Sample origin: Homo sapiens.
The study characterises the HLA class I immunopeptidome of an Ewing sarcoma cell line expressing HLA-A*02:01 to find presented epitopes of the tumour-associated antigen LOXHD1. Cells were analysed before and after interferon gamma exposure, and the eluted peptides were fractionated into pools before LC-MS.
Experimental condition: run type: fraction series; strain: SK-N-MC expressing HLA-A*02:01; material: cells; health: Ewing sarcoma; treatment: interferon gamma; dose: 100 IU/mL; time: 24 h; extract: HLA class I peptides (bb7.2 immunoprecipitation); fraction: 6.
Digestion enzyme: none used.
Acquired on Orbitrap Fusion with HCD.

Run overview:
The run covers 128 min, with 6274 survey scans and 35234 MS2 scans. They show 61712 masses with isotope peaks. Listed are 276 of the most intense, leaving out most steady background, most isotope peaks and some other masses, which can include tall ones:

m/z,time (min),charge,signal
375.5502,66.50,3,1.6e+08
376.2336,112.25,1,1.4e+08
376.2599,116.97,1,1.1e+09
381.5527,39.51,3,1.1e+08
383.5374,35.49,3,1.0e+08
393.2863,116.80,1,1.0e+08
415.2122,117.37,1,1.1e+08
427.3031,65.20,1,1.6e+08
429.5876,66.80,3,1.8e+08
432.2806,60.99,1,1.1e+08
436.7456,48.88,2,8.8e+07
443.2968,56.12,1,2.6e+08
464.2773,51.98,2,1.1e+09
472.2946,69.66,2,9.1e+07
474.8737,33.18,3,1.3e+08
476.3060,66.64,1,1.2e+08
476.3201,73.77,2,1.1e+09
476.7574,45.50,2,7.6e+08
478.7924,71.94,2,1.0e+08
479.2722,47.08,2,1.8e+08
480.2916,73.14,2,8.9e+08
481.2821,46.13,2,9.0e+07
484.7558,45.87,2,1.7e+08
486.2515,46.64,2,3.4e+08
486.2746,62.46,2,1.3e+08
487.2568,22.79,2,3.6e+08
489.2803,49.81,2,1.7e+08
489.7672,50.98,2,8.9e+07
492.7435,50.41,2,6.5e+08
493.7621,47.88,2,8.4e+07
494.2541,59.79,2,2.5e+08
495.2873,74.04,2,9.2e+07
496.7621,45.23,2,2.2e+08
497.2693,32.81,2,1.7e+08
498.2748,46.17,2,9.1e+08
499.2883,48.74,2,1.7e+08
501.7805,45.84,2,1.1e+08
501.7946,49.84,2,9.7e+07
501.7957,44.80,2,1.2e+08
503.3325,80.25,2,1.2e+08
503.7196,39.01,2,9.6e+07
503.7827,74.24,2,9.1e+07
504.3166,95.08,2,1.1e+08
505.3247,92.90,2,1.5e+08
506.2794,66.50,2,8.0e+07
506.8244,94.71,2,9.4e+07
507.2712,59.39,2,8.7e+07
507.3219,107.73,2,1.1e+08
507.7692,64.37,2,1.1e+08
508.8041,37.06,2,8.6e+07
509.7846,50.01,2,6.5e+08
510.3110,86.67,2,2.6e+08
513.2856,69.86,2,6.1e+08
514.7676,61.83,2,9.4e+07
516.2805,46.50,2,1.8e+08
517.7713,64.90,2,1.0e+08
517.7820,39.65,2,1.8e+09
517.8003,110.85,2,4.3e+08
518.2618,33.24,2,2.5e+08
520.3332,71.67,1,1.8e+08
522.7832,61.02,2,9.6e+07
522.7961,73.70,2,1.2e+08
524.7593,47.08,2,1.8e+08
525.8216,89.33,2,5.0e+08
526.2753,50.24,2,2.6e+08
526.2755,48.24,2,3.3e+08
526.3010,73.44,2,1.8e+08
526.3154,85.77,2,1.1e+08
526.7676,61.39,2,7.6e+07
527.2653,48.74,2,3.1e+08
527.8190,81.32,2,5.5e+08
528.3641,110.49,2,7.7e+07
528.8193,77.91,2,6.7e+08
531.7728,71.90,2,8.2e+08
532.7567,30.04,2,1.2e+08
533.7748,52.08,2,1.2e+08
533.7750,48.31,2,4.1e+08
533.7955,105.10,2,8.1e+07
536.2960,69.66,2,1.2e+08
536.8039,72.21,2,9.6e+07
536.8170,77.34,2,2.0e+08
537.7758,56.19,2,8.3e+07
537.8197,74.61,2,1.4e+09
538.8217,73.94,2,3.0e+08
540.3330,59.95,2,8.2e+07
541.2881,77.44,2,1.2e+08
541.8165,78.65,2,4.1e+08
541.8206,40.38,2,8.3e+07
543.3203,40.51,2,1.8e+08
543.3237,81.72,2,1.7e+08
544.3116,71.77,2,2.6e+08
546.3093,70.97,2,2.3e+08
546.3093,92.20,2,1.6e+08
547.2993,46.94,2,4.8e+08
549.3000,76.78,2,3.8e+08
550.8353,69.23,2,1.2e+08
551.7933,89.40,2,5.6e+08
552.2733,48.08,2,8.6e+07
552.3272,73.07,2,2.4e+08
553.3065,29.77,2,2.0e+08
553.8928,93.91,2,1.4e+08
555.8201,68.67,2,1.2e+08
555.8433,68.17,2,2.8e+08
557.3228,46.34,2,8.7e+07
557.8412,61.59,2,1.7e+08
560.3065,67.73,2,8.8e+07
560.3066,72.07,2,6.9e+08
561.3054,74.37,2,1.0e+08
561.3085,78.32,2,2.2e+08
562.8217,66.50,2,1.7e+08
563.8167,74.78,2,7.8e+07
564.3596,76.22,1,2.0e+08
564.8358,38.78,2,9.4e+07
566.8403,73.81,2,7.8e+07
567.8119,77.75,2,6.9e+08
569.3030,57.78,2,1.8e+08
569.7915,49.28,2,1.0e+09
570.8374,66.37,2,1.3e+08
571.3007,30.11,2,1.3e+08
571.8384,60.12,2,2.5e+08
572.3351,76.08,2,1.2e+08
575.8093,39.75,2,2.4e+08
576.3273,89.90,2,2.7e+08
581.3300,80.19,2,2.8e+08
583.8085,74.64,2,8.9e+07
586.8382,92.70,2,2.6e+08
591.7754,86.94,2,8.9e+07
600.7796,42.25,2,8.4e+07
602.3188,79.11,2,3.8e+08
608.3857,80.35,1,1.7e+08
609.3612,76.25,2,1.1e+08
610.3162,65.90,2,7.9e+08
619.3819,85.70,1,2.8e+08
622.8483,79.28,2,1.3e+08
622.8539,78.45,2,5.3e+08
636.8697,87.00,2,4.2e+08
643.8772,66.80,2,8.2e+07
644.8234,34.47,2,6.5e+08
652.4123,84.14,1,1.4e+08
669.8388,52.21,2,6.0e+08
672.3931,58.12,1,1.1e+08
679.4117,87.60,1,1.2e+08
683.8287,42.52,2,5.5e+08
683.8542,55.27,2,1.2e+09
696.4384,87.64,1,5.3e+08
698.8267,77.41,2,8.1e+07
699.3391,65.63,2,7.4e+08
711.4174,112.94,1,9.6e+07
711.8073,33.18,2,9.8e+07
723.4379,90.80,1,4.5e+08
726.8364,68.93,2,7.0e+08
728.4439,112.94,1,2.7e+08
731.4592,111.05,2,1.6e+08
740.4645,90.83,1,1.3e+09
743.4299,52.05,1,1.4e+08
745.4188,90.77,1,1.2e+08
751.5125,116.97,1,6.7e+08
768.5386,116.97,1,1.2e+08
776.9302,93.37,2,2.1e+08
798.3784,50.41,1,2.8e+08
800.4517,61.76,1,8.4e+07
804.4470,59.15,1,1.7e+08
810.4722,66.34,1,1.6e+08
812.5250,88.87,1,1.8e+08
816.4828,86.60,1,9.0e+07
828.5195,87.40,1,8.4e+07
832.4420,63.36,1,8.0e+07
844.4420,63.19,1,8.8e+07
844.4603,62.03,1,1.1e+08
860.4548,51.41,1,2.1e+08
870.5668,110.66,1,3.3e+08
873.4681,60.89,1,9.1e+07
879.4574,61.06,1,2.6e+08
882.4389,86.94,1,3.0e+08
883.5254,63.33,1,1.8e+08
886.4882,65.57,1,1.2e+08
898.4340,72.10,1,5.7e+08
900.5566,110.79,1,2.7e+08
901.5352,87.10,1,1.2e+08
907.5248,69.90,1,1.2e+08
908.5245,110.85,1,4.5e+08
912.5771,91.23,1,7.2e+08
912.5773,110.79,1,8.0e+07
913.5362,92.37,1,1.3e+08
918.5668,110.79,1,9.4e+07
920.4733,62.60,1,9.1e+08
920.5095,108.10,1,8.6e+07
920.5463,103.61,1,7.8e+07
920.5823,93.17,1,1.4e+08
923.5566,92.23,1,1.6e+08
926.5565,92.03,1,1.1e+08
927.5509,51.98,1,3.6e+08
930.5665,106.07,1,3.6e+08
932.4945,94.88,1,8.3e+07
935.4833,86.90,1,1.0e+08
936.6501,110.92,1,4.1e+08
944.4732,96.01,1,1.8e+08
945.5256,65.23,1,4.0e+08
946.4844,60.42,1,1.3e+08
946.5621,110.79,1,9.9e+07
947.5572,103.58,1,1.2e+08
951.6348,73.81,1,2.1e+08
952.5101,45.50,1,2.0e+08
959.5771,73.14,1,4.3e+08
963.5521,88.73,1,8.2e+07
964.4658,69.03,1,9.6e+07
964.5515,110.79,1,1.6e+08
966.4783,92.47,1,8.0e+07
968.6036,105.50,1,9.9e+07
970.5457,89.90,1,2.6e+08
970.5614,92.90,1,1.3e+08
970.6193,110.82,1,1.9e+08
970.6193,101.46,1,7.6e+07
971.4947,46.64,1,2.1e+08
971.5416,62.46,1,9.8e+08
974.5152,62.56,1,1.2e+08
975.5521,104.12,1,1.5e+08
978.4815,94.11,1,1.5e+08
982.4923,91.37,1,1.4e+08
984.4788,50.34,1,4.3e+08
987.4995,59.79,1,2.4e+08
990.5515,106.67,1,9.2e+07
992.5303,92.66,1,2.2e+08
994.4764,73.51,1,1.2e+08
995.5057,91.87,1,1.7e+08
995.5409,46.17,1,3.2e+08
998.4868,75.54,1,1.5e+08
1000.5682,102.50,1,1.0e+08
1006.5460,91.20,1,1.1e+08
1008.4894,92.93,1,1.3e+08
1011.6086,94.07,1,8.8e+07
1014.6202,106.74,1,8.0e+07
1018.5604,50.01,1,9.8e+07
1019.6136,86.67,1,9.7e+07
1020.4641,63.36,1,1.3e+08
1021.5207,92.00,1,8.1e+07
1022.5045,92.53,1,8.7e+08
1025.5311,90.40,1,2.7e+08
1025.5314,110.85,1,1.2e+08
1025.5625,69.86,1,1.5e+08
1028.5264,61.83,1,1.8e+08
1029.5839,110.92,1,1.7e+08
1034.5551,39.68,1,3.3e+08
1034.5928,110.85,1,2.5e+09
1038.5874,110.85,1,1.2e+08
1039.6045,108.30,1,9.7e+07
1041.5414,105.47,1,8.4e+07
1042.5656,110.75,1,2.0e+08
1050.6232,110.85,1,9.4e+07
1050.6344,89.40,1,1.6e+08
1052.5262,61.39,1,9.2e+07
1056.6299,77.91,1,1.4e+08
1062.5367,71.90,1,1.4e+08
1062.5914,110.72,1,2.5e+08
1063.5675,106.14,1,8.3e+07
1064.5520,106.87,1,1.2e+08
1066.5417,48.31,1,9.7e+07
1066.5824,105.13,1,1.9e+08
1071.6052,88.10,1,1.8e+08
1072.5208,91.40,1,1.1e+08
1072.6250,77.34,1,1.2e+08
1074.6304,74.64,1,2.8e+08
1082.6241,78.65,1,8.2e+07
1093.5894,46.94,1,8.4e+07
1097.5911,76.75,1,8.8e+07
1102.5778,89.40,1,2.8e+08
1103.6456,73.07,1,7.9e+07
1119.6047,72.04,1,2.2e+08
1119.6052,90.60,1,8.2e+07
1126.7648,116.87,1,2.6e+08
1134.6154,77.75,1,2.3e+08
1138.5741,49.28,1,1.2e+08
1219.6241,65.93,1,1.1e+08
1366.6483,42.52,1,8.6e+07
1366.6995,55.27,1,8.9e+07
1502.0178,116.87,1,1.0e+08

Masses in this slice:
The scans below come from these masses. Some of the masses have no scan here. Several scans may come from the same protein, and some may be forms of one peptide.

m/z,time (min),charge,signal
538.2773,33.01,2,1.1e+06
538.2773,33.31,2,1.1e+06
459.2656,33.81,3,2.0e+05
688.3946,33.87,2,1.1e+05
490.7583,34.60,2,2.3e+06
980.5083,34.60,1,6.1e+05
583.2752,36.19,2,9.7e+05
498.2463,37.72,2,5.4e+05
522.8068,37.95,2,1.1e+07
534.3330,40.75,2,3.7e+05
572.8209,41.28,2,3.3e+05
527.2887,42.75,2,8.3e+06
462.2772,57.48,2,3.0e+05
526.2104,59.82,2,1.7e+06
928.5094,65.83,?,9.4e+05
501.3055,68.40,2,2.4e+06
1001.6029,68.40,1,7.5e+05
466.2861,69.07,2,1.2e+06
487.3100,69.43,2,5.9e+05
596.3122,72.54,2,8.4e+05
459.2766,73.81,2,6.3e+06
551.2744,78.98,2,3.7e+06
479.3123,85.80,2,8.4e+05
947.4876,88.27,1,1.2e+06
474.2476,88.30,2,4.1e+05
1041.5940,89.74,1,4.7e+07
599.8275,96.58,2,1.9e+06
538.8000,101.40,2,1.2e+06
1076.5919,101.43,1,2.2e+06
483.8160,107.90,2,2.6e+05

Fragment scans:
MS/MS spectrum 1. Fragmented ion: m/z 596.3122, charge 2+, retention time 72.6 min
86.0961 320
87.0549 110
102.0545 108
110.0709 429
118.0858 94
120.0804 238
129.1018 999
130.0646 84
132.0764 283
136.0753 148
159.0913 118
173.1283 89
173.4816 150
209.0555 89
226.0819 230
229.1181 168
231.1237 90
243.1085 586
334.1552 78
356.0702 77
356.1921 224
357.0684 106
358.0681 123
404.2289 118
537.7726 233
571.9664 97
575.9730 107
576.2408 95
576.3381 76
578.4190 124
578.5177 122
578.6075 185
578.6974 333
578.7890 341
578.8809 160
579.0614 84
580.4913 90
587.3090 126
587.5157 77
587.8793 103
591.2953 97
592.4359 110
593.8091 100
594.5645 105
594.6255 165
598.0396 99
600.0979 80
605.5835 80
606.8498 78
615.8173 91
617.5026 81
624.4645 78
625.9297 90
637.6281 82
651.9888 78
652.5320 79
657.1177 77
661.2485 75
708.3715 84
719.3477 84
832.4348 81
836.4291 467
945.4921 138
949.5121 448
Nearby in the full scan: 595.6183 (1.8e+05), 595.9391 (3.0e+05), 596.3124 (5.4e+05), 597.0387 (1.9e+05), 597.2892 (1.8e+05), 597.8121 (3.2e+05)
Fragment matches: y1+ at 118.09 | y5+ at 708.37 | y7+ at 836.43 | y8+ at 949.51 | b2+ at 243.11 | b3+ at 356.19 | b8+ at 945.49 | b9++ at 537.77 | y2-H2O+ at 229.12 | b2-NH3+ at 226.08 | a1+ at 87.05 | p-H2O++ at 587.31 | internal GAKF at 404.23 | internal KFWE at 591.30 | imm(L/I) at 86.10 | imm(E) at 102.05 | imm(F) at 120.08 | imm(W) at 159.09
First choice: NQIGAKFWEV, probability 0.99
From: Tubulin beta chain (TUBB, P07437) (or a close relative)

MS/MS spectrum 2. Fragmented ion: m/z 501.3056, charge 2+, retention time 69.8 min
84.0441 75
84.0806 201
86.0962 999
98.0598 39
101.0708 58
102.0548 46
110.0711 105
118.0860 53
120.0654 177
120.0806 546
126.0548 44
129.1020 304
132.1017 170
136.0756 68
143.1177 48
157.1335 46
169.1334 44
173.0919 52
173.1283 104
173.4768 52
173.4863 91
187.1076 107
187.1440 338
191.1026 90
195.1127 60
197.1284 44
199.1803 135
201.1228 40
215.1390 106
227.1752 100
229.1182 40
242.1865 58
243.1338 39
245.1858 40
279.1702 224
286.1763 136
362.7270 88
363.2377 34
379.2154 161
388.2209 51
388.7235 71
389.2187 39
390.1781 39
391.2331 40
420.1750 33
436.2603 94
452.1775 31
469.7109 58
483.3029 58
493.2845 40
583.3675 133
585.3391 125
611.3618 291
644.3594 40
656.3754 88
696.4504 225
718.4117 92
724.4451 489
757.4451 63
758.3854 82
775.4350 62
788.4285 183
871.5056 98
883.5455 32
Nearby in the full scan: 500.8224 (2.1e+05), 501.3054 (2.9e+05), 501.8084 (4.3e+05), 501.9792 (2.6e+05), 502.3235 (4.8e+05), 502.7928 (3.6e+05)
Fragment matches: y1+ at 120.07 | y2+ at 191.10 | y8+ at 775.44 | b2+ at 227.18 | y1-H2O+ at 102.05 | y2-H2O+ at 173.09 | a2+ at 199.18 | internal PPPP at 389.22 | internal PPPV at 391.23 | internal PPPPPV at 585.34 | imm(L/I) at 86.10
First choice: LLPPPPPVAT, probability 0.75 or TLALGGPFLL, probability 0.05
The evidence is split between these peptides.
From: Zinc finger CCCH domain-containing protein 13 (ZC3H13, Q5T200), if the peptide is right

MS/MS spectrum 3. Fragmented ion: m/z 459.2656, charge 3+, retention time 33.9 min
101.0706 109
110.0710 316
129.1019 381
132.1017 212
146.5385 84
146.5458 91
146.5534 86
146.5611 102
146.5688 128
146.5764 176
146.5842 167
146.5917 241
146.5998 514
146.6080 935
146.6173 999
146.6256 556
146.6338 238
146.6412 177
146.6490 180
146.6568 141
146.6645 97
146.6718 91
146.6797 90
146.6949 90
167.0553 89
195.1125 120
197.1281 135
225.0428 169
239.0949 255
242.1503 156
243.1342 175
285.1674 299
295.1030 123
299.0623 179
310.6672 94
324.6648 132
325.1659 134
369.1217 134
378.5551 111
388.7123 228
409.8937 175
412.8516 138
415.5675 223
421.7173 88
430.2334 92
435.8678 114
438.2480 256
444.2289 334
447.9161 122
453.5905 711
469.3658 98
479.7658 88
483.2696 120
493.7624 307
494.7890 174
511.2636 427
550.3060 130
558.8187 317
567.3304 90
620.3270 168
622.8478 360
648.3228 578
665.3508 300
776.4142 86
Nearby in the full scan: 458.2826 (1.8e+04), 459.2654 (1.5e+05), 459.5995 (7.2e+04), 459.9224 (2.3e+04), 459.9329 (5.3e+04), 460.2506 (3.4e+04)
Fragment matches: y1+ at 132.10 | b2+ at 285.17 | b4+ at 511.26 | b5+ at 648.32 | b5++ at 324.66 | b6+ at 776.41 | b6++ at 388.71 | b7++ at 438.25 | b8++ at 494.79 | b9++ at 558.82 | b10++ at 622.85 | y2-H2O+ at 242.15 | y2-NH3+ at 243.13 | b9-NH3++ at 550.31 | a4+ at 483.27 | a5+ at 620.33 | p-NH3+++ at 453.59 | imm(Q) at 101.07 | imm(H) at 110.07
First choice: RQPEHKVLQQL, probability 0.99
From: Gasdermin-D (GSDMD, P57764)

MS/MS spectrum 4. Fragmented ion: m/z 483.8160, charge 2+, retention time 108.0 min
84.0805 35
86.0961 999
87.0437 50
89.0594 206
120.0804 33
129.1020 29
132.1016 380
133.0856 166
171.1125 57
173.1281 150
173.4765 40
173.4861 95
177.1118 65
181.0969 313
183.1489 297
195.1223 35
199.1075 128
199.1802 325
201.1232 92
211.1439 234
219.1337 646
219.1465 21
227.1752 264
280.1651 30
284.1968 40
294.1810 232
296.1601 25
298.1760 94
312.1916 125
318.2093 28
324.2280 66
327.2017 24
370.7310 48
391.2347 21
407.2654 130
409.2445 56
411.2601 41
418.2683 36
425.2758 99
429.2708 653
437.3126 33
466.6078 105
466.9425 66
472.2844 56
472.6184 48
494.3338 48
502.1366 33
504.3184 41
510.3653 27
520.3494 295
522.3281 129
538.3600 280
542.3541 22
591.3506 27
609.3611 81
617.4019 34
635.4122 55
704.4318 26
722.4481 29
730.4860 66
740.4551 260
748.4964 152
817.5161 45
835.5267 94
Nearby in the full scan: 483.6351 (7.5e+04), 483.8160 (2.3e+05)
Fragment matches: y1+ at 132.10 | y2+ at 219.13 | y4+ at 429.27 | y5+ at 542.35 | y7+ at 740.46 | b2+ at 227.18 | b3+ at 324.23 | b4+ at 425.28 | b5+ at 538.36 | b6+ at 635.41 | b7+ at 748.50 | b8+ at 835.53 | y2-H2O+ at 201.12 | y4-H2O+ at 411.26 | y7-H2O+ at 722.45 | b4-H2O+ at 407.27 | b5-H2O+ at 520.35 | b6-H2O+ at 617.40 | b7-H2O+ at 730.49 | b8-H2O+ at 817.52 | a2+ at 199.18 | a5+ at 510.37 | internal PT-CO at 171.11 | internal PT-H2O at 181.10 | internal LP-CO at 183.15 | internal PT at 199.11 | internal LP at 211.14 | internal PIS-H2O at 280.17 | internal LPT-H2O at 294.18 | internal PIS at 298.18 | internal LPT at 312.19 | internal PTIP at 409.24 | internal PTIPI at 522.33 | internal PTIPIS at 609.36 | imm(L/I) at 86.10
First choice: ILPTIPISL, probability 0.99
From: Condensin complex subunit 3 (NCAPG, Q9BPX3)

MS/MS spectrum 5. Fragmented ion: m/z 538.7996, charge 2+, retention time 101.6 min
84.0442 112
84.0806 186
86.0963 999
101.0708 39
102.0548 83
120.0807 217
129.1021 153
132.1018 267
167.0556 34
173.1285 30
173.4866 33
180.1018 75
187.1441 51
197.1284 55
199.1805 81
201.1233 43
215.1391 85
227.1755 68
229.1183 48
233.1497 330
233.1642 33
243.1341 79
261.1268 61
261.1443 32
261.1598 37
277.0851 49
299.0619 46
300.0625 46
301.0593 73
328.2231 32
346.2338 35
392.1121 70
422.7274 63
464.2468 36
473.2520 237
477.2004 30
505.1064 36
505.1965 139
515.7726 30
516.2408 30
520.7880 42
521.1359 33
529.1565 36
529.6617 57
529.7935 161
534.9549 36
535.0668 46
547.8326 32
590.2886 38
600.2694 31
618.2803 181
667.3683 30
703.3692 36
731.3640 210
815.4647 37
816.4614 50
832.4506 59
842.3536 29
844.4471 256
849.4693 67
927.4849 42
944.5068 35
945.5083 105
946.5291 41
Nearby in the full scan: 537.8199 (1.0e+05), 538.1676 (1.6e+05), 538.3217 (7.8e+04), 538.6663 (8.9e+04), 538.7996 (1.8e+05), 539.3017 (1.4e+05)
Fragment matches: y1+ at 132.10 | y2+ at 233.15 | y3+ at 346.23 | b2+ at 261.13 | b4+ at 505.20 | b5+ at 618.28 | b6+ at 731.36 | b7+ at 844.45 | y2-H2O+ at 215.14 | y3-H2O+ at 328.22 | b2-CH4SO+ at 197.13 | b5-H2O+ at 600.27 | b6-CH4SO+ at 667.37 | b8-H2O+ at 927.48 | a4+ at 477.20 | a5+ at 590.29 | a6+ at 703.37 | p-H2O++ at 529.79 | internal II-CO at 199.18 | internal DI-CO at 201.12 | internal II at 227.18 | internal DI at 229.12 | internal M[+15.9949]E at 277.09 | internal M[+15.9949]ED at 392.11 | imm(E-H2O) at 84.04 | imm(L/I) at 86.10 | imm(E) at 102.05
First choice: IM[+15.9949]EDIILTL, probability 0.99
From: Probable ATP-dependent RNA helicase DDX6 (DDX6, P26196)

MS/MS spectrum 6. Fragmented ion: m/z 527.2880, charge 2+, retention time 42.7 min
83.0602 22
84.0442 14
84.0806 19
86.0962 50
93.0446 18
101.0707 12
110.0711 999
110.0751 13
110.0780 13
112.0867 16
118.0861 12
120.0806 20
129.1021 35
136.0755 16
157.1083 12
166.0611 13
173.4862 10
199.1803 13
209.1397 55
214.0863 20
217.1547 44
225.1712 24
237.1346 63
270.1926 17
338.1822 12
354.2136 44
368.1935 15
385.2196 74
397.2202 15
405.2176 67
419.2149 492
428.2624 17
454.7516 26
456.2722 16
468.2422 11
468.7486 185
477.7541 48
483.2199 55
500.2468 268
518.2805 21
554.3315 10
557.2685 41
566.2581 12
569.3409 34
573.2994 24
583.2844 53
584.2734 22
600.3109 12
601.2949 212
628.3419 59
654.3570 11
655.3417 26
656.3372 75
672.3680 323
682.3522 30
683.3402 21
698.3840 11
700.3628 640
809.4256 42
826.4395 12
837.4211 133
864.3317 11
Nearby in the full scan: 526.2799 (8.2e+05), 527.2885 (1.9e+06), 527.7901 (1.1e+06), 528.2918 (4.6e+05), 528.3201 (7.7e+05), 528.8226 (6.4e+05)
Fragment matches: y1+ at 118.09 | y2+ at 217.15 | y3+ at 354.21 | y5+ at 554.33 | b2+ at 270.19 | b3+ at 385.22 | b4+ at 500.25 | b5+ at 601.29 | b6+ at 700.36 | b7+ at 837.42 | b7++ at 419.21 | b8++ at 468.75 | b3-NH3+ at 368.19 | b4-NH3+ at 483.22 | b5-H2O+ at 583.28 | b5-NH3+ at 584.27 | b6-H2O+ at 682.35 | b6-NH3+ at 683.34 | a5+ at 573.30 | a6+ at 672.37 | a7+ at 809.43 | p-H2O++ at 518.28 | internal VH-CO at 209.14 | internal VH at 237.13 | internal TVH at 338.18 | imm(L/I) at 86.10 | imm(H) at 110.07 | imm(R-NH3) at 112.09
First choice: RLDDTVHVV, probability 0.99
From: Probable ATP-dependent RNA helicase DDX6 (DDX6, P26196)

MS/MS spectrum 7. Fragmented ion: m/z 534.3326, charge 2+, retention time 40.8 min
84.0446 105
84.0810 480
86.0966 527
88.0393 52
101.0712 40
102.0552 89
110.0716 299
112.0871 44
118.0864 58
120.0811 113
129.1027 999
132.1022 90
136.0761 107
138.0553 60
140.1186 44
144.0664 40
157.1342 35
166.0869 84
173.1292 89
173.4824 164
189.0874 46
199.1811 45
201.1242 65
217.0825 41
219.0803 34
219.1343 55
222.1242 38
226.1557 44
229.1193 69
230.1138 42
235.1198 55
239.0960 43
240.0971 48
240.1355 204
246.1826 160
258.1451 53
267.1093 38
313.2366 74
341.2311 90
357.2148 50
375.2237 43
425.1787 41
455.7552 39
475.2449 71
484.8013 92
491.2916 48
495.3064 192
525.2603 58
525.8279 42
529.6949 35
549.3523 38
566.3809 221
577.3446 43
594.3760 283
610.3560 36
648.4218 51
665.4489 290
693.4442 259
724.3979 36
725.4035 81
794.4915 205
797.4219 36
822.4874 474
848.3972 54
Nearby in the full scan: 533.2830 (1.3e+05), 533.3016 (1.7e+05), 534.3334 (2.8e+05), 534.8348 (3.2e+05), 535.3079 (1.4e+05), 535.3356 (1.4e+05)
Fragment matches: y1+ at 118.09 | y2+ at 246.18 | y3+ at 375.22 | b3+ at 341.23 | b5+ at 495.31 | b6+ at 594.38 | b7+ at 693.44 | b8+ at 822.49 | y3-H2O+ at 357.21 | b6-NH3+ at 577.34 | a3+ at 313.24 | a6+ at 566.38 | a7+ at 665.45 | a8+ at 794.49 | internal PGVVEK at 610.36 | imm(E-H2O) at 84.04 | imm(K-NH3) at 84.08 | imm(L/I) at 86.10 | imm(E) at 102.06 | imm(R-NH3) at 112.09
First choice: RAIPGVVEKV, probability 0.99
From: Exosome RNA helicase MTR4 (MTREX, P42285)

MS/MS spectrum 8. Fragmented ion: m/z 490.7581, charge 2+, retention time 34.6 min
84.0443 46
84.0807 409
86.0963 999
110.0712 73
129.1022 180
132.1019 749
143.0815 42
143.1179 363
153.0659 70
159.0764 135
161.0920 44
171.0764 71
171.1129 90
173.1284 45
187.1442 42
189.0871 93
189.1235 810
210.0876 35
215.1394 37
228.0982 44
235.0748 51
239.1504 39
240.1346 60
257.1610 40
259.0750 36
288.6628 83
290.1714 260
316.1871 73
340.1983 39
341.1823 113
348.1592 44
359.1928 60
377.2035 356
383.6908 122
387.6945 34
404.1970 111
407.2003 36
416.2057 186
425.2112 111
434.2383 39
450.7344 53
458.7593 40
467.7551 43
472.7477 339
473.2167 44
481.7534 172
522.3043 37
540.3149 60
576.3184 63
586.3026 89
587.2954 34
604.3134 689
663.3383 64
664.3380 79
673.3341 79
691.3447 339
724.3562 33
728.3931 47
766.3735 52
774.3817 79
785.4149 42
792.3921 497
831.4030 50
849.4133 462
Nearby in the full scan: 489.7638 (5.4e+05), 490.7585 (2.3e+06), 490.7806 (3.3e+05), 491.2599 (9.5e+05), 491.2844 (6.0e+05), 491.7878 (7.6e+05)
Fragment matches: y1+ at 132.10 | y2+ at 189.12 | y3+ at 290.17 | y4+ at 377.20 | y7+ at 724.36 | b2+ at 257.16 | b3+ at 404.20 | b5+ at 604.31 | b6+ at 691.34 | b7+ at 792.39 | b8+ at 849.41 | b8++ at 425.21 | y2-H2O+ at 171.11 | y4-H2O+ at 359.19 | b2-H2O+ at 239.15 | b2-NH3+ at 240.13 | b3-CH4SO+ at 340.20 | b4-H2O+ at 473.22 | b5-CH4SO+ at 540.31 | b5-H2O+ at 586.30 | b6-H2O+ at 673.33 | b7-CH4SO+ at 728.39 | b7-H2O+ at 774.38 | b7-H2O++ at 387.69 | b8-CH4SO+ at 785.41 | b8-H2O+ at 831.40 | b8-H2O++ at 416.21 | a5+ at 576.32 | p-CH4SO++ at 458.76 | p-H2O++ at 481.75 | internal TG at 159.08 | internal ST-CO at 161.09 | internal ST-H2O at 171.08 | internal ST at 189.09 | internal M[+15.9949]S at 235.07 | internal M[+15.9949]SI at 348.16 | imm(Q-NH3) at 84.04 | imm(K-NH3) at 84.08 | imm(L/I) at 86.10
First choice: KQM[+15.9949]SISTGL, probability 0.99
From: Condensin complex subunit 3 (NCAPG, Q9BPX3)

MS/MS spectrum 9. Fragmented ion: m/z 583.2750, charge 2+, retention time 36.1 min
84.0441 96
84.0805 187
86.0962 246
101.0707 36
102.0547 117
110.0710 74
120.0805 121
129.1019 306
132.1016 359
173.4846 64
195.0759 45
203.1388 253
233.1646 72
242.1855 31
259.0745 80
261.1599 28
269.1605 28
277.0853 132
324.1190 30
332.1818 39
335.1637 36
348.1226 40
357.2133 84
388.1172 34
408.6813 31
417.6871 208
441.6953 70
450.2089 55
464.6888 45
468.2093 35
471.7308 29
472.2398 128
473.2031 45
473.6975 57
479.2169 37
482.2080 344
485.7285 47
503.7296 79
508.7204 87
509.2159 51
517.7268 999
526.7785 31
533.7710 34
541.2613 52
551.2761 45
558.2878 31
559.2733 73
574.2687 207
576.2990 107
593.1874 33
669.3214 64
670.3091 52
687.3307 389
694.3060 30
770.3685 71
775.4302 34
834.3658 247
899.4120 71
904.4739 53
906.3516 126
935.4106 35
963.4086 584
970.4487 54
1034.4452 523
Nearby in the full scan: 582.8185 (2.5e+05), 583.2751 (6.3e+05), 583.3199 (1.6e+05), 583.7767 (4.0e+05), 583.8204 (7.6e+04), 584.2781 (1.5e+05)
Fragment matches: y1+ at 132.10 | y2+ at 203.14 | y3+ at 332.18 | y4+ at 479.22 | y6+ at 694.31 | b2+ at 242.19 | b3+ at 357.21 | b4+ at 472.24 | b5+ at 559.27 | b6+ at 687.33 | b7+ at 834.37 | b7++ at 417.69 | b8+ at 963.41 | b8++ at 482.21 | b9+ at 1034.45 | b9++ at 517.73 | y8-H2O+ at 906.35 | b5-H2O+ at 541.26 | b6-H2O+ at 669.32 | b6-NH3+ at 670.31 | b6-H2O++ at 335.16 | b7-CH4SO+ at 770.37 | b7-H2O++ at 408.68 | b8-CH4SO+ at 899.41 | b8-H2O++ at 473.20 | b8-NH3++ at 473.70 | b9-CH4SO+ at 970.45 | b9-H2O++ at 508.72 | b9-NH3++ at 509.22 | a8+ at 935.41 | p-CH4SO++ at 551.28 | p-H2O++ at 574.27 | internal M[+15.9949]E-H2O at 259.07 | internal M[+15.9949]E at 277.09 | internal M[+15.9949]EA at 348.12 | imm(E-H2O) at 84.04 | imm(K-NH3) at 84.08 | imm(L/I) at 86.10 | imm(Q) at 101.07 | imm(E) at 102.05
First choice: KLDDSQM[+15.9949]EAL, probability 0.99
From: NFX1-type zinc finger-containing protein 1 (ZNFX1, Q9P2E3)

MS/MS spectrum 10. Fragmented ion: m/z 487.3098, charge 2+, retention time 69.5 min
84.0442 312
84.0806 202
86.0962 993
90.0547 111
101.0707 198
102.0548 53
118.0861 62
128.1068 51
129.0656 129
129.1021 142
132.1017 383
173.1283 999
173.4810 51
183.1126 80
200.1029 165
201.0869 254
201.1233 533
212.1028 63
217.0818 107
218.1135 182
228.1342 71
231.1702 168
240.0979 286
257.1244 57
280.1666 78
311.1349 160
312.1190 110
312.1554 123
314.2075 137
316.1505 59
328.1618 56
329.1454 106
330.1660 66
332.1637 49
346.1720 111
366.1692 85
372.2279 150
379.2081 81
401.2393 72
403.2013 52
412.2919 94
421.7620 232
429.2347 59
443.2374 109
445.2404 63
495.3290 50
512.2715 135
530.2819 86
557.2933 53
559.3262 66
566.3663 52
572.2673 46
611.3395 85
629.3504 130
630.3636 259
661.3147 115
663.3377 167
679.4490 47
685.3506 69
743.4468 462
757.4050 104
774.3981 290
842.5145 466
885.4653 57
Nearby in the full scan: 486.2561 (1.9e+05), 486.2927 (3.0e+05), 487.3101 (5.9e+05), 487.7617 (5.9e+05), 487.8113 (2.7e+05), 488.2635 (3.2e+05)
Fragment matches: y1+ at 132.10 | y2+ at 231.17 | b4+ at 412.29 | b5+ at 559.33 | b5++ at 280.17 | b6+ at 630.36 | b7+ at 743.45 | b7++ at 372.23 | b8+ at 842.51 | b8++ at 421.76 | b5-CH4SO+ at 495.33 | b6-CH4SO+ at 566.37 | b7-CH4SO+ at 679.45 | internal LAM[+15.9949] at 332.16 | internal LAM[+15.9949]A at 403.20 | imm(K-NH3) at 84.08 | imm(L/I) at 86.10
First choice: KVLAM[+15.9949]ALVL, probability 0.99
From: Multiple epidermal growth factor-like domains protein 8 (MEGF8, Q7Z7M0)

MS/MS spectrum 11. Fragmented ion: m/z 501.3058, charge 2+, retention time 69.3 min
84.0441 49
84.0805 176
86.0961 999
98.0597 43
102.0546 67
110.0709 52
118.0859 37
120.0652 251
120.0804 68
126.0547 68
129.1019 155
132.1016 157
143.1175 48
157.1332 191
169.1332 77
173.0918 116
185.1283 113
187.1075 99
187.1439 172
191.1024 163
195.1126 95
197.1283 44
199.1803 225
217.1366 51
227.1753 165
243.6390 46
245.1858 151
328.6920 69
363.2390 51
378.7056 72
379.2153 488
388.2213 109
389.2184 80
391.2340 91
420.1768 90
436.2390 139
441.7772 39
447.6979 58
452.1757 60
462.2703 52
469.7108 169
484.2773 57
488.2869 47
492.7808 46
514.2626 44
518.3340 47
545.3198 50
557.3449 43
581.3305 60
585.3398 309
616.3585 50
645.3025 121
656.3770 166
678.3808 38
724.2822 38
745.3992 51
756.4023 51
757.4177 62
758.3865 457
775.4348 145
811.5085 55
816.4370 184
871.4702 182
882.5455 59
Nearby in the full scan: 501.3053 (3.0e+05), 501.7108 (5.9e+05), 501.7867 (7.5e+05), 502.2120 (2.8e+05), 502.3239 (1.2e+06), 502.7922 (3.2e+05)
Fragment matches: y1+ at 120.07 | y2+ at 191.10 | y5+ at 484.28 | y6+ at 581.33 | y7+ at 678.38 | y8+ at 775.43 | b2+ at 227.18 | b5+ at 518.33 | b8+ at 811.51 | b9+ at 882.55 | y1-H2O+ at 102.05 | y2-H2O+ at 173.09 | y8-H2O+ at 757.42 | a2+ at 199.18 | internal PPPP at 389.22 | internal PPPV at 391.23 | internal PPPVA at 462.27 | internal PPPPV at 488.29 | internal PPPPPV at 585.34 | imm(L/I) at 86.10
First choice: LLPPPPPVAT, probability 0.99
From: Zinc finger CCCH domain-containing protein 13 (ZC3H13, Q5T200)

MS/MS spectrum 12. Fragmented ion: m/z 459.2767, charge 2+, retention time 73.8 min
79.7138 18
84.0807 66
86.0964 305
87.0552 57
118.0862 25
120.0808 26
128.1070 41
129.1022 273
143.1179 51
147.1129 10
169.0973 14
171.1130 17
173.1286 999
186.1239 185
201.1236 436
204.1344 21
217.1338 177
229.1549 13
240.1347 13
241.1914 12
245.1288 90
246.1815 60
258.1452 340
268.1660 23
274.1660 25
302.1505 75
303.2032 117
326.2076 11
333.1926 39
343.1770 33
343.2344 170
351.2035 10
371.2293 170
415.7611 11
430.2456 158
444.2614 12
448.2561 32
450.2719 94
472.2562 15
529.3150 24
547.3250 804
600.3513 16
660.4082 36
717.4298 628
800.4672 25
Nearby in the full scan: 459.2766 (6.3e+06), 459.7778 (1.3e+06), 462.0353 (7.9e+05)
Fragment matches: y1+ at 118.09 | y2+ at 246.18 | y3+ at 303.20 | y4+ at 450.27 | y5+ at 547.33 | y5++ at 274.17 | y6+ at 660.41 | y7+ at 717.43 | y8++ at 415.76 | b2+ at 201.12 | b3+ at 258.15 | b4+ at 371.23 | b8+ at 800.47 | y2-NH3+ at 229.15 | b3-H2O+ at 240.13 | a2+ at 173.13 | a4+ at 343.23 | internal LG-CO at 143.12 | internal LG at 171.11 | internal GK at 186.12 | internal PF-CO at 217.13 | internal PF at 245.13 | internal GLP at 268.17 | internal PFG at 302.15 | internal FGK at 333.19 | internal PFGK at 430.25 | imm(K-NH3) at 84.08 | imm(L/I) at 86.10 | imm(F) at 120.08
First choice: SLGLPFGKV, probability 0.99
From: Polypyrimidine tract-binding protein 1 (PTBP1, P26599) (or a close relative)

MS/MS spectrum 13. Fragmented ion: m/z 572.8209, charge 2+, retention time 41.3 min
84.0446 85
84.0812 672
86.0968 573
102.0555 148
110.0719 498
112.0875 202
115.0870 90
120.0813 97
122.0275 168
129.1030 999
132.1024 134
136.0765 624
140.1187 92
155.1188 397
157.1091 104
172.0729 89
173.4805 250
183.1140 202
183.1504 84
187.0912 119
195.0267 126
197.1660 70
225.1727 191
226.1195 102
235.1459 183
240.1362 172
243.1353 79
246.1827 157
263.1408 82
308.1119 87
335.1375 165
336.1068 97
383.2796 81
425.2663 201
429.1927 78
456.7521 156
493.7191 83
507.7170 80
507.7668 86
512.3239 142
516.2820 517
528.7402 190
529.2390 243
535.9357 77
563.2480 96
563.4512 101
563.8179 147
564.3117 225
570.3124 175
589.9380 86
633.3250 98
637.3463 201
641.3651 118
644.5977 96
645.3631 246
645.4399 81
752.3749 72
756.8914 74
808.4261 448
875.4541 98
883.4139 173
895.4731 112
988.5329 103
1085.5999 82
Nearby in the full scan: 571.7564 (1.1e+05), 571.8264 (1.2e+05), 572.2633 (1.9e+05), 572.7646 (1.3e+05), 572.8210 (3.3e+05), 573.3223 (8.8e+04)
Fragment matches: y1+ at 132.10 | y5+ at 633.33 | y7+ at 875.45 | y8+ at 988.53 | b3+ at 383.28 | b4+ at 512.32 | b5+ at 641.37 | b7++ at 456.75 | b7-NH3+ at 895.47 | p-H2O++ at 563.82 | p-NH3++ at 564.31 | imm(E-H2O) at 84.04 | imm(L/I) at 86.10 | imm(E) at 102.06 | imm(R-NH3) at 112.09
First choice: RLIEERDTL, probability 0.99
From: Centrosomal protein of 120 kDa (CEP120, Q8N960)

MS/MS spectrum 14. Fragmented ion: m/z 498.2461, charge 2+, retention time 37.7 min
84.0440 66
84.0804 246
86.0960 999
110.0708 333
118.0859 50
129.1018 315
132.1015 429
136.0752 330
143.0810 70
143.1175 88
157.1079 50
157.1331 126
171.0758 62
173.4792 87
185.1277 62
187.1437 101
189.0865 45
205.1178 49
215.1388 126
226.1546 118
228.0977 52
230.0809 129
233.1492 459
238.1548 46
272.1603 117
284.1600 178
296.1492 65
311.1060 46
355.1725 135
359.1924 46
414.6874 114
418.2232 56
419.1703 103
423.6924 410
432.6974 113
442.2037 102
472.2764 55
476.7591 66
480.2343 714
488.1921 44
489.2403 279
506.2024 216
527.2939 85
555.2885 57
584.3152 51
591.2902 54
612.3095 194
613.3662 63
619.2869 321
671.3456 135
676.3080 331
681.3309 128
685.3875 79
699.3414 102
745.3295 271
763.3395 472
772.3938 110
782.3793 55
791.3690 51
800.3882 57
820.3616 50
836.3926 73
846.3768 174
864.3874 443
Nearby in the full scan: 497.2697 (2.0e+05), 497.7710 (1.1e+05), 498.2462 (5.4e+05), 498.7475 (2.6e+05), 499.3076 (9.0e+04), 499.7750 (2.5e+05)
Fragment matches: y1+ at 132.10 | y2+ at 233.15 | b3+ at 419.17 | b4+ at 506.20 | b5+ at 619.29 | b6+ at 676.31 | b7+ at 763.34 | b8+ at 864.39 | b8++ at 432.70 | y2-H2O+ at 215.14 | y4-H2O+ at 359.19 | y5-H2O+ at 472.28 | b3-CH4SO+ at 355.17 | b4-CH4SO+ at 442.20 | b4-H2O+ at 488.19 | b5-CH4SO+ at 555.29 | b6-CH4SO+ at 612.31 | b7-CH4SO+ at 699.34 | b7-H2O+ at 745.33 | b8-CH4SO+ at 800.39 | b8-H2O+ at 846.38 | b8-H2O++ at 423.69 | a5+ at 591.29 | a8+ at 836.39 | p-H2O++ at 489.24 | internal ST-H2O at 171.08 | internal ST at 189.09 | imm(L/I) at 86.10
First choice: RM[+15.9949]DSIGSTI, probability 0.99
From: Max-interacting protein 1 (MXI1, P50539)

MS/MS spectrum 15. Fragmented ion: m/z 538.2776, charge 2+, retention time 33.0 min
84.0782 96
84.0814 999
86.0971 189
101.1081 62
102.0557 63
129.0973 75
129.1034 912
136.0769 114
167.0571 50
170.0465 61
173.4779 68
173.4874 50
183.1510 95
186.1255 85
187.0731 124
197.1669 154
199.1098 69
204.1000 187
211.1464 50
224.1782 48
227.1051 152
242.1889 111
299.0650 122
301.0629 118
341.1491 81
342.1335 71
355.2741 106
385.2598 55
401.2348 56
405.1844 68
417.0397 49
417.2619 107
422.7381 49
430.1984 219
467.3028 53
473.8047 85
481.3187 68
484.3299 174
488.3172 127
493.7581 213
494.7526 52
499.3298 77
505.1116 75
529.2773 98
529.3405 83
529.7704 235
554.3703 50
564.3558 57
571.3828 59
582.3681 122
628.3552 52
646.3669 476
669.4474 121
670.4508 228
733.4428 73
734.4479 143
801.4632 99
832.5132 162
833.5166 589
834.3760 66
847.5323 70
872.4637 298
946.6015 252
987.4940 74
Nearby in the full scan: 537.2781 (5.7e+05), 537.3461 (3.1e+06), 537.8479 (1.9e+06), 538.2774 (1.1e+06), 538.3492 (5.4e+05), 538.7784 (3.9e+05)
Fragment matches: y2+ at 204.10 | y4+ at 430.20 | y8+ at 834.38 | b2+ at 242.19 | b3+ at 355.27 | b5+ at 499.33 | b6+ at 646.37 | b8+ at 872.46 | b9++ at 493.76 | y2-NH3+ at 187.07 | b2-H2O+ at 224.18 | b5-H2O+ at 481.32 | b6-CH4SO+ at 582.37 | b6-H2O+ at 628.36 | a1+ at 101.11 | p-H2O++ at 529.28 | p-NH3++ at 529.77 | internal PEN at 341.15 | internal LGSM[+15.9949] at 405.18 | imm(K-NH3) at 84.08 | imm(L/I) at 86.10 | imm(E) at 102.06
First choice: KLLGSM[+15.9949]PENA, probability 0.99
From: Condensin complex subunit 3 (NCAPG, Q9BPX3)

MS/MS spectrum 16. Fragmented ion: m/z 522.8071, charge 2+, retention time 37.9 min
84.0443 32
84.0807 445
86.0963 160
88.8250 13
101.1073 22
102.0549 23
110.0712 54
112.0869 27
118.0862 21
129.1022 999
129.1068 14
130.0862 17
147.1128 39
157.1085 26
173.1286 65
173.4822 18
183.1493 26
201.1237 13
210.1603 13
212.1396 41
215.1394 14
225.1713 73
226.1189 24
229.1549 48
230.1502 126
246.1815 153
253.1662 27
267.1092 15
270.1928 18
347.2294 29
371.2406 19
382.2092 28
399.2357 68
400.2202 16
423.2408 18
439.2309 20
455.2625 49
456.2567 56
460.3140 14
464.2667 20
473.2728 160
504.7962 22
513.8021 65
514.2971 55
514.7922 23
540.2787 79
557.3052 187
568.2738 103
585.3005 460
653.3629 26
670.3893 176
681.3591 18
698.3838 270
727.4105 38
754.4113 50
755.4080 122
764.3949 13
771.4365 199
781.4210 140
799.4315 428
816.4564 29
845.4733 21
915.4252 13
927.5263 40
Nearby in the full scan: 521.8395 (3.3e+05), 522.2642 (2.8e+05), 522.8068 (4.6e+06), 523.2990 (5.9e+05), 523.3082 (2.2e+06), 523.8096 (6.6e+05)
Fragment matches: y1+ at 118.09 | y2+ at 246.18 | y3+ at 347.23 | y4+ at 460.31 | b2+ at 270.19 | b3+ at 399.24 | b4+ at 456.26 | b5+ at 585.30 | b6+ at 698.38 | b7+ at 799.43 | b7++ at 400.22 | b8+ at 927.53 | b8++ at 464.27 | y2-NH3+ at 229.15 | b2-NH3+ at 253.17 | b3-NH3+ at 382.21 | b4-NH3+ at 439.23 | b5-NH3+ at 568.27 | b6-NH3+ at 681.36 | b7-H2O+ at 781.42 | b8-H2O++ at 455.26 | a3+ at 371.24 | a5+ at 557.31 | a6+ at 670.39 | a7+ at 771.44 | p-H2O++ at 513.80 | p-NH3++ at 514.30 | internal TK-H2O at 212.14 | internal LT at 215.14 | internal TK at 230.15 | imm(E-H2O) at 84.04 | imm(K-NH3) at 84.08 | imm(L/I) at 86.10 | imm(K) at 101.11 | imm(E) at 102.05 | imm(R-NH3) at 112.09
First choice: RLEGELTKV, probability 0.99
From: Spliceosome associated factor 3, U4/U6 recycling protein (SART3, Q15020)

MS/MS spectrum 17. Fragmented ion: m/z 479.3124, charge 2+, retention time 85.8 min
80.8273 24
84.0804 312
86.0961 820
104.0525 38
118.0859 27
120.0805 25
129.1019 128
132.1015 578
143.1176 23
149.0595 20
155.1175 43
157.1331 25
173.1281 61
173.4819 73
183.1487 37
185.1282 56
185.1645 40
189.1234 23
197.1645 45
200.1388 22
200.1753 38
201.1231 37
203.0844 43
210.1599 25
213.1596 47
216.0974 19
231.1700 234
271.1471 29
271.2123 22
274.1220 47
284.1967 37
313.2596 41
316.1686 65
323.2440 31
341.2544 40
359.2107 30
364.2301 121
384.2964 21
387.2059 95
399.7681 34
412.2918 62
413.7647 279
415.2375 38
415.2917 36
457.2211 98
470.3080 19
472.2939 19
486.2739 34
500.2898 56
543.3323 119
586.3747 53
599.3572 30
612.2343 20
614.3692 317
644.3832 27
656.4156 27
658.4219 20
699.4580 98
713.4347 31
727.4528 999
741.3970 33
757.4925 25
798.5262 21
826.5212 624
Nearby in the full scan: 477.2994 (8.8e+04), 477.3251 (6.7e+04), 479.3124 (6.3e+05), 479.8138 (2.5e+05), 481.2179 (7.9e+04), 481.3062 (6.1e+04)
Compared with scan 10, this peptide measures about 15.99 Da lighter. The peaks in common include scan 10's b4+, y1+ and y2+. Shifted by that mass, divided by the ion's charge: that scan's b5+ to 543.33, b6+ to 614.37, b7+ to 727.45, b7++ to 364.23, b8+ to 826.52.
Fragment matches: y1+ at 132.10 | y2+ at 231.17 | y4+ at 415.29 | b3+ at 341.25 | b4+ at 412.29 | b5+ at 543.33 | b6+ at 614.37 | b7+ at 727.45 | b7++ at 364.23 | b8+ at 826.52 | b8++ at 413.76 | y2-H2O+ at 213.16 | b2-H2O+ at 210.16 | b3-H2O+ at 323.24 | a2+ at 200.18 | a3+ at 313.26 | a4+ at 384.30 | a6+ at 586.37 | a7+ at 699.46 | a8+ at 798.53 | p-H2O++ at 470.31 | internal LA-CO at 157.13 | internal LA at 185.13 | internal AM at 203.08 | internal AMA at 274.12 | internal VLA at 284.20 | internal LAM at 316.17 | internal LAMA at 387.21 | internal VLAM at 415.24 | imm(K-NH3) at 84.08 | imm(L/I) at 86.10 | imm(M) at 104.05
First choice: KVLAMALVL, probability 0.99
From: Multiple epidermal growth factor-like domains protein 8 (MEGF8, Q7Z7M0)

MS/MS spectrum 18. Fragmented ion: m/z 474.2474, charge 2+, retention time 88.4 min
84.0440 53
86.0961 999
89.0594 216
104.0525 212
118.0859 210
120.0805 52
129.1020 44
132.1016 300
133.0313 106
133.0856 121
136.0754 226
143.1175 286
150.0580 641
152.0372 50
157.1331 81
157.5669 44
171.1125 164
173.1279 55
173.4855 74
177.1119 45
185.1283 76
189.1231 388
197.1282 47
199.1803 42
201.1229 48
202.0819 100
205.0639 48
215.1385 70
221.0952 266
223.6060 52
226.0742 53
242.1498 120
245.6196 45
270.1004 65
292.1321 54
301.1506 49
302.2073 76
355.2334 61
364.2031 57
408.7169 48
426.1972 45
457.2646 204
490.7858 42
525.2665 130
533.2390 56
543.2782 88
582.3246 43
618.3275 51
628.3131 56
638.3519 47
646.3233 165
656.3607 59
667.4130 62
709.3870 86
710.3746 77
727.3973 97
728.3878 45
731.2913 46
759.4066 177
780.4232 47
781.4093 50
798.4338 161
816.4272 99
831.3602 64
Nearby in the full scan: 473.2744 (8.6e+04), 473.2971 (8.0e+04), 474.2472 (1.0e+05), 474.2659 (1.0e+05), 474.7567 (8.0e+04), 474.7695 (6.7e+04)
Fragment matches: y1+ at 150.06 | y2+ at 221.10 | y3+ at 292.13 | y6+ at 618.33 | b5+ at 543.28 | b6+ at 656.36 | b7+ at 727.40 | b8+ at 798.43 | b4-H2O+ at 426.20 | b5-H2O+ at 525.27 | b6-H2O+ at 638.35 | b7-H2O+ at 709.39 | b7-NH3+ at 710.37 | b8-H2O+ at 780.42 | b8-NH3+ at 781.41 | a2+ at 215.14 | internal LA-CO at 157.13 | internal LS-CO at 173.13 | internal LA at 185.13 | internal LS at 201.12 | internal SN at 202.08 | internal SNV at 301.15 | internal VLAA at 355.23 | imm(E-H2O) at 84.04 | imm(L/I) at 86.10 | imm(M) at 104.05
First choice: ELSNVLAAM, probability 0.99
From: Large ribosomal subunit protein eL36 (RPL36, Q9Y3U8)

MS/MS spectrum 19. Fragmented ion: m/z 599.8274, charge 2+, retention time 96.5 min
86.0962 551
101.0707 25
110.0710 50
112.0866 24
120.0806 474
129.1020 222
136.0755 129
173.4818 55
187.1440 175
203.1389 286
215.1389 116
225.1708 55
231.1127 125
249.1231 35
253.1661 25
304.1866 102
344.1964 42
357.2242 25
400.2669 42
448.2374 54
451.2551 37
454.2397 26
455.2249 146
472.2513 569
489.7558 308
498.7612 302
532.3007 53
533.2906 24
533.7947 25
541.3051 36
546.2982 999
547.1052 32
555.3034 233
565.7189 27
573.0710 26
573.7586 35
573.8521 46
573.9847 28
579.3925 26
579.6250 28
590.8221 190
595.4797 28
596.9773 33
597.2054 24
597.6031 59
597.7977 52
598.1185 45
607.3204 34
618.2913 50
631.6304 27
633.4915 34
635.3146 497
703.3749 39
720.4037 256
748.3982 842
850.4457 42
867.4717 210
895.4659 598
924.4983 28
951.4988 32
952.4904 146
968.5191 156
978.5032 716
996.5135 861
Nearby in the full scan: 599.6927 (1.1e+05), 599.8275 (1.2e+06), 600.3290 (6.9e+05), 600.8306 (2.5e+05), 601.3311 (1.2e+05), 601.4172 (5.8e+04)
Fragment matches: y2+ at 203.14 | y3+ at 304.19 | y4+ at 451.26 | b3+ at 357.22 | b4+ at 472.25 | b5+ at 635.31 | b6+ at 748.40 | b7+ at 895.47 | b7++ at 448.24 | b8+ at 996.51 | b8++ at 498.76 | b9++ at 555.30 | b2-NH3+ at 253.17 | b4-H2O+ at 454.24 | b4-NH3+ at 455.22 | b5-NH3+ at 618.29 | b8-H2O+ at 978.50 | b8-H2O++ at 489.76 | b9-H2O++ at 546.30 | a5+ at 607.32 | a6+ at 720.40 | a7+ at 867.47 | a8+ at 968.52 | p-H2O++ at 590.82 | internal TL-CO at 187.14 | internal TL at 215.14 | internal FT-H2O at 231.11 | internal FT at 249.12 | imm(L/I) at 86.10 | imm(R-NH3) at 112.09 | imm(F) at 120.08 | imm(Y) at 136.08
First choice: RLSDYLFTLA, probability 0.99
From: Corrinoid adenosyltransferase MMAB (MMAB, Q96EY8)

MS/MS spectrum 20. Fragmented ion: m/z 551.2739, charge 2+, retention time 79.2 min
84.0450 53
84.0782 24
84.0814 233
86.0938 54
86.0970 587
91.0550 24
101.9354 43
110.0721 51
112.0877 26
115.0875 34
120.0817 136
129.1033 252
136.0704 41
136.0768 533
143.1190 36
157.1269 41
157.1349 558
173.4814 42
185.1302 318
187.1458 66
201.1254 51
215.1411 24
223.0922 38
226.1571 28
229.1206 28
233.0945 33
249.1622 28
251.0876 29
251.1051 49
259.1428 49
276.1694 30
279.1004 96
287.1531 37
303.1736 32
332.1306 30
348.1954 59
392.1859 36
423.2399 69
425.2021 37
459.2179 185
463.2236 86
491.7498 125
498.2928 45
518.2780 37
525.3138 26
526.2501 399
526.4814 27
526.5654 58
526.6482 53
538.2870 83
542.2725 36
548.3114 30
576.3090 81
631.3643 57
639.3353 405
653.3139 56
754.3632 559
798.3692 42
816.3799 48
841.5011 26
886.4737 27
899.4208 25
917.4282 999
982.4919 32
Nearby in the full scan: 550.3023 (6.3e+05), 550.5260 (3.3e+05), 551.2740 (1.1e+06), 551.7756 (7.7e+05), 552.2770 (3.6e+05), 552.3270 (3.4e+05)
Fragment matches: y2+ at 276.17 | y3+ at 423.24 | y4+ at 526.25 | y5+ at 639.34 | y6+ at 754.36 | y7+ at 917.43 | y7++ at 459.22 | b2+ at 185.13 | b3+ at 348.20 | b4+ at 463.22 | b5+ at 576.31 | b8+ at 982.49 | b8++ at 491.75 | y2-NH3+ at 259.14 | y7-H2O+ at 899.42 | a2+ at 157.13 | a5+ at 548.31 | p-H2O++ at 542.27 | internal DI-CO at 201.13 | internal CF-CO at 223.09 | internal DI at 229.12 | internal CF at 251.09 | internal YD-CO at 251.11 | internal YD at 279.10 | internal DIC at 332.13 | internal LYD at 392.19 | imm(L/I) at 86.10 | imm(R-NH3) at 112.09 | imm(F) at 120.08 | imm(Y) at 136.08
First choice: ALYDICFRT, probability 0.99
From: Tubulin beta chain (TUBB, P07437) (or a close relative)

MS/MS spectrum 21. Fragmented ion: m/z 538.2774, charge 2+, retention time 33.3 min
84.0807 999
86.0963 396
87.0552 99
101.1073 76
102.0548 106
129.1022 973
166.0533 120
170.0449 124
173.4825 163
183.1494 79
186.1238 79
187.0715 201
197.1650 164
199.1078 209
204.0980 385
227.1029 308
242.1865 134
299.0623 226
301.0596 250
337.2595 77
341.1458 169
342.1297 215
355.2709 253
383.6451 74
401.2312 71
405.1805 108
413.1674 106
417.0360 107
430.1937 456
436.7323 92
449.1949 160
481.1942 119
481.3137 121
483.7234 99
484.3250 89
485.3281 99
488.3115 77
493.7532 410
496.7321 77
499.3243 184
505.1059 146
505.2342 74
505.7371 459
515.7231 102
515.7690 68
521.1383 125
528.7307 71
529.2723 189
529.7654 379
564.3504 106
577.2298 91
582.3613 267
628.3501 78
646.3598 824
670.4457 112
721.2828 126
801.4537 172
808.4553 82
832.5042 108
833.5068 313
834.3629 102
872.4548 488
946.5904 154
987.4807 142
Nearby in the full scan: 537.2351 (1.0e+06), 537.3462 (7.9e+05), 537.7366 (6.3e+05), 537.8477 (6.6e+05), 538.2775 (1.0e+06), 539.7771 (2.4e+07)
The same precursor as scan 15 and at about the same time. The peaks in common include that scan's b3+, b5+, b6+, b8+, b9++, y2+, y4+ and y8+.
Fragment matches: y2+ at 204.10 | y4+ at 430.19 | y5+ at 577.23 | y7+ at 721.28 | y8+ at 834.36 | b2+ at 242.19 | b3+ at 355.27 | b5+ at 499.32 | b6+ at 646.36 | b8+ at 872.45 | b8++ at 436.73 | b9++ at 493.75 | y2-NH3+ at 187.07 | y4-NH3+ at 413.17 | b3-H2O+ at 337.26 | b5-H2O+ at 481.31 | b6-CH4SO+ at 582.36 | b6-H2O+ at 628.35 | b8-CH4SO+ at 808.46 | a1+ at 101.11 | p-H2O++ at 529.27 | p-NH3++ at 529.77 | internal PEN at 341.15 | internal LGSM[+15.9949] at 405.18 | imm(K-NH3) at 84.08 | imm(L/I) at 86.10 | imm(N) at 87.06 | imm(E) at 102.05
First choice: KLLGSM[+15.9949]PENA, probability 0.99
From: Condensin complex subunit 3 (NCAPG, Q9BPX3)

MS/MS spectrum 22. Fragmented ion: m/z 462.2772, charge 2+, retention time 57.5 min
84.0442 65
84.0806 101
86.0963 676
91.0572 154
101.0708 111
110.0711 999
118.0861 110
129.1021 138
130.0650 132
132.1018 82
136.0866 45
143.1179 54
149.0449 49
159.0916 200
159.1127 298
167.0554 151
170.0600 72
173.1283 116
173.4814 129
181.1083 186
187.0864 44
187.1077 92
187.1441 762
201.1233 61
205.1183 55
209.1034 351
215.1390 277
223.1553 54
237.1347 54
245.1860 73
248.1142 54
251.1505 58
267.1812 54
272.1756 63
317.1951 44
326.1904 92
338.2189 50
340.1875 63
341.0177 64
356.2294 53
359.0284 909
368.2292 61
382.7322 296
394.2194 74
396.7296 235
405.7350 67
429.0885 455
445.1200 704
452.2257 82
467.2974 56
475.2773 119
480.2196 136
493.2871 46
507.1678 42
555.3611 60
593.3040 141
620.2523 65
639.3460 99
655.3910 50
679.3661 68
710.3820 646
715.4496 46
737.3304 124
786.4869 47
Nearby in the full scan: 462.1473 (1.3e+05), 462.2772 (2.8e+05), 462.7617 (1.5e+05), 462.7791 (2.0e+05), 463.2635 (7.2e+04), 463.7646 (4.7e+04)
Fragment matches: y1+ at 132.10 | y2+ at 245.19 | y6+ at 715.45 | y7+ at 786.49 | b2+ at 209.10 | b4+ at 394.22 | b5+ at 493.29 | b6+ at 679.37 | b6++ at 340.19 | b7++ at 396.73 | b3-H2O+ at 248.11 | b5-H2O+ at 475.28 | a2+ at 181.11 | internal AGKV at 356.23 | imm(K-NH3) at 84.08 | imm(L/I) at 86.10 | imm(H) at 110.07 | imm(W) at 159.09
First choice: HAGKVWLI, probability 0.90
From: Serine/threonine-protein kinase RIO3 (RIOK3, O14730)
Apparently also in the isolation window: TLAGDVHIV/2 at m/z 462.76, with y1+ at 118.09 | b2+ at 215.14 | y3+ at 368.23 | y4+ at 467.30 | y6+ at 639.35 | y7+ at 710.38

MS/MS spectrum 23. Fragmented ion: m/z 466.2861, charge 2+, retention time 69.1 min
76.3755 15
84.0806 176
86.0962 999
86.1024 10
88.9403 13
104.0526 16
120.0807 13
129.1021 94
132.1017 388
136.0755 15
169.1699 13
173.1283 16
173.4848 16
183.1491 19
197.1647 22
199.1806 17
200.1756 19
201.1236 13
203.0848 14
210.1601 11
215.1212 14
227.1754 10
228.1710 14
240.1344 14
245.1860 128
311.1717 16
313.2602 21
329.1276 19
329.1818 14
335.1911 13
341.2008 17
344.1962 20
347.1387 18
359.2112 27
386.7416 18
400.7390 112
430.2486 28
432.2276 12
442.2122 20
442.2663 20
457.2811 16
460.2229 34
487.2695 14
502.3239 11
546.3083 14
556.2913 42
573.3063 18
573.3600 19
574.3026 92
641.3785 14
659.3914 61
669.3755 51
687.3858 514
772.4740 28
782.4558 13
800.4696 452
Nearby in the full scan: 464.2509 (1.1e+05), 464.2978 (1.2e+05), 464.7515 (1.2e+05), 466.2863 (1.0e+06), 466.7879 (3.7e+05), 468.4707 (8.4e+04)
Fragment matches: y1+ at 132.10 | y2+ at 245.19 | y5+ at 502.32 | y6+ at 573.36 | b2+ at 228.17 | b3+ at 359.21 | b4+ at 430.25 | b5+ at 487.27 | b6+ at 574.30 | b7+ at 687.39 | b7++ at 344.20 | b8+ at 800.47 | b8++ at 400.74 | y2-H2O+ at 227.18 | b2-H2O+ at 210.16 | b3-H2O+ at 341.20 | b6-H2O+ at 556.29 | b7-H2O+ at 669.38 | b7-H2O++ at 335.19 | b8-H2O+ at 782.46 | a2+ at 200.18 | a6+ at 546.31 | a7+ at 659.39 | a8+ at 772.47 | p-H2O++ at 457.28 | internal SL-CO at 173.13 | internal SL at 201.12 | internal MA at 203.08 | internal AGSL at 329.18 | internal MAGS at 347.14 | imm(K-NH3) at 84.08 | imm(L/I) at 86.10 | imm(M) at 104.05
First choice: KVMAGSLLL, probability 0.99
From: Cytoplasmic FMR1-interacting protein 1 (CYFIP1, Q7L576)

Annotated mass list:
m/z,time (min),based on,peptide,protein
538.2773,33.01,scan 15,KLLGSM[+15.9949]PENA,NCAPG
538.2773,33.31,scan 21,KLLGSM[+15.9949]PENA,NCAPG
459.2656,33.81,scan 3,RQPEHKVLQQL,GSDMD
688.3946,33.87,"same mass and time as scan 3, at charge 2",RQPEHKVLQQL,GSDMD
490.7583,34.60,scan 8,KQM[+15.9949]SISTGL,NCAPG
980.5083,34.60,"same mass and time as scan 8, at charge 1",KQM[+15.9949]SISTGL,NCAPG
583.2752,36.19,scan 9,KLDDSQM[+15.9949]EAL,ZNFX1
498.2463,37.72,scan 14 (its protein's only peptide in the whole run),RM[+15.9949]DSIGSTI,MXI1 (rests on one peptide)
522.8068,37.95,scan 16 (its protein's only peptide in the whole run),RLEGELTKV,SART3 (rests on one peptide)
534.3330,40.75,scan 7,RAIPGVVEKV,MTREX
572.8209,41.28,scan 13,RLIEERDTL,CEP120
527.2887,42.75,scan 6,RLDDTVHVV,DDX6
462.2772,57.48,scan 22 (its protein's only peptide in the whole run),HAGKVWLI,RIOK3 (rests on one peptide)
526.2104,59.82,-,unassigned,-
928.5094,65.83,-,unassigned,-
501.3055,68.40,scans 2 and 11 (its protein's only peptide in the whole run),LLPPPPPVAT,ZC3H13 (rests on one peptide)
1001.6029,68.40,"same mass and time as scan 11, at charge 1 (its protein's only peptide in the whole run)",LLPPPPPVAT,ZC3H13 (rests on one peptide)
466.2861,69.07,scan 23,KVMAGSLLL,CYFIP1
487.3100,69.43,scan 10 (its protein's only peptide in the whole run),KVLAM[+15.9949]ALVL,MEGF8 (rests on one peptide)
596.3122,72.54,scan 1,NQIGAKFWEV,TUBB (or a close relative)
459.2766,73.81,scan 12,SLGLPFGKV,PTBP1 (or a close relative)
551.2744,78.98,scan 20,ALYDICFRT,TUBB (or a close relative)
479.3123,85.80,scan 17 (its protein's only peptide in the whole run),KVLAMALVL,MEGF8 (rests on one peptide)
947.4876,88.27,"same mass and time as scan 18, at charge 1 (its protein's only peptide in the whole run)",ELSNVLAAM,RPL36 (rests on one peptide)
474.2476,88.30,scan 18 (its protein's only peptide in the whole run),ELSNVLAAM,RPL36 (rests on one peptide)
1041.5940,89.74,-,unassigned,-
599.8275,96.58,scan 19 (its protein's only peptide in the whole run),RLSDYLFTLA,MMAB (rests on one peptide)
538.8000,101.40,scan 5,IM[+15.9949]EDIILTL,DDX6
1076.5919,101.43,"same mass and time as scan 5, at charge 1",IM[+15.9949]EDIILTL,DDX6
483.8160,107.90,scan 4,ILPTIPISL,NCAPG

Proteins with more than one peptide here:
- Scans 1 and 20: 2 peptides of Tubulin beta chain (TUBB, P07437). These scans cover residues 14-23 and 206-214 of its 444 residues. Each could also come from a close relative.
- Scans 4, 8, 15 and 21: 3 peptides of Condensin complex subunit 3 (NCAPG, Q9BPX3). These scans cover residues 124-133, 432-440 and 569-577 of its 1015 residues.
- Scans 5 and 6: 2 peptides of Probable ATP-dependent RNA helicase DDX6 (DDX6, P26196). These scans cover residues 211-219 and 259-267 of its 483 residues.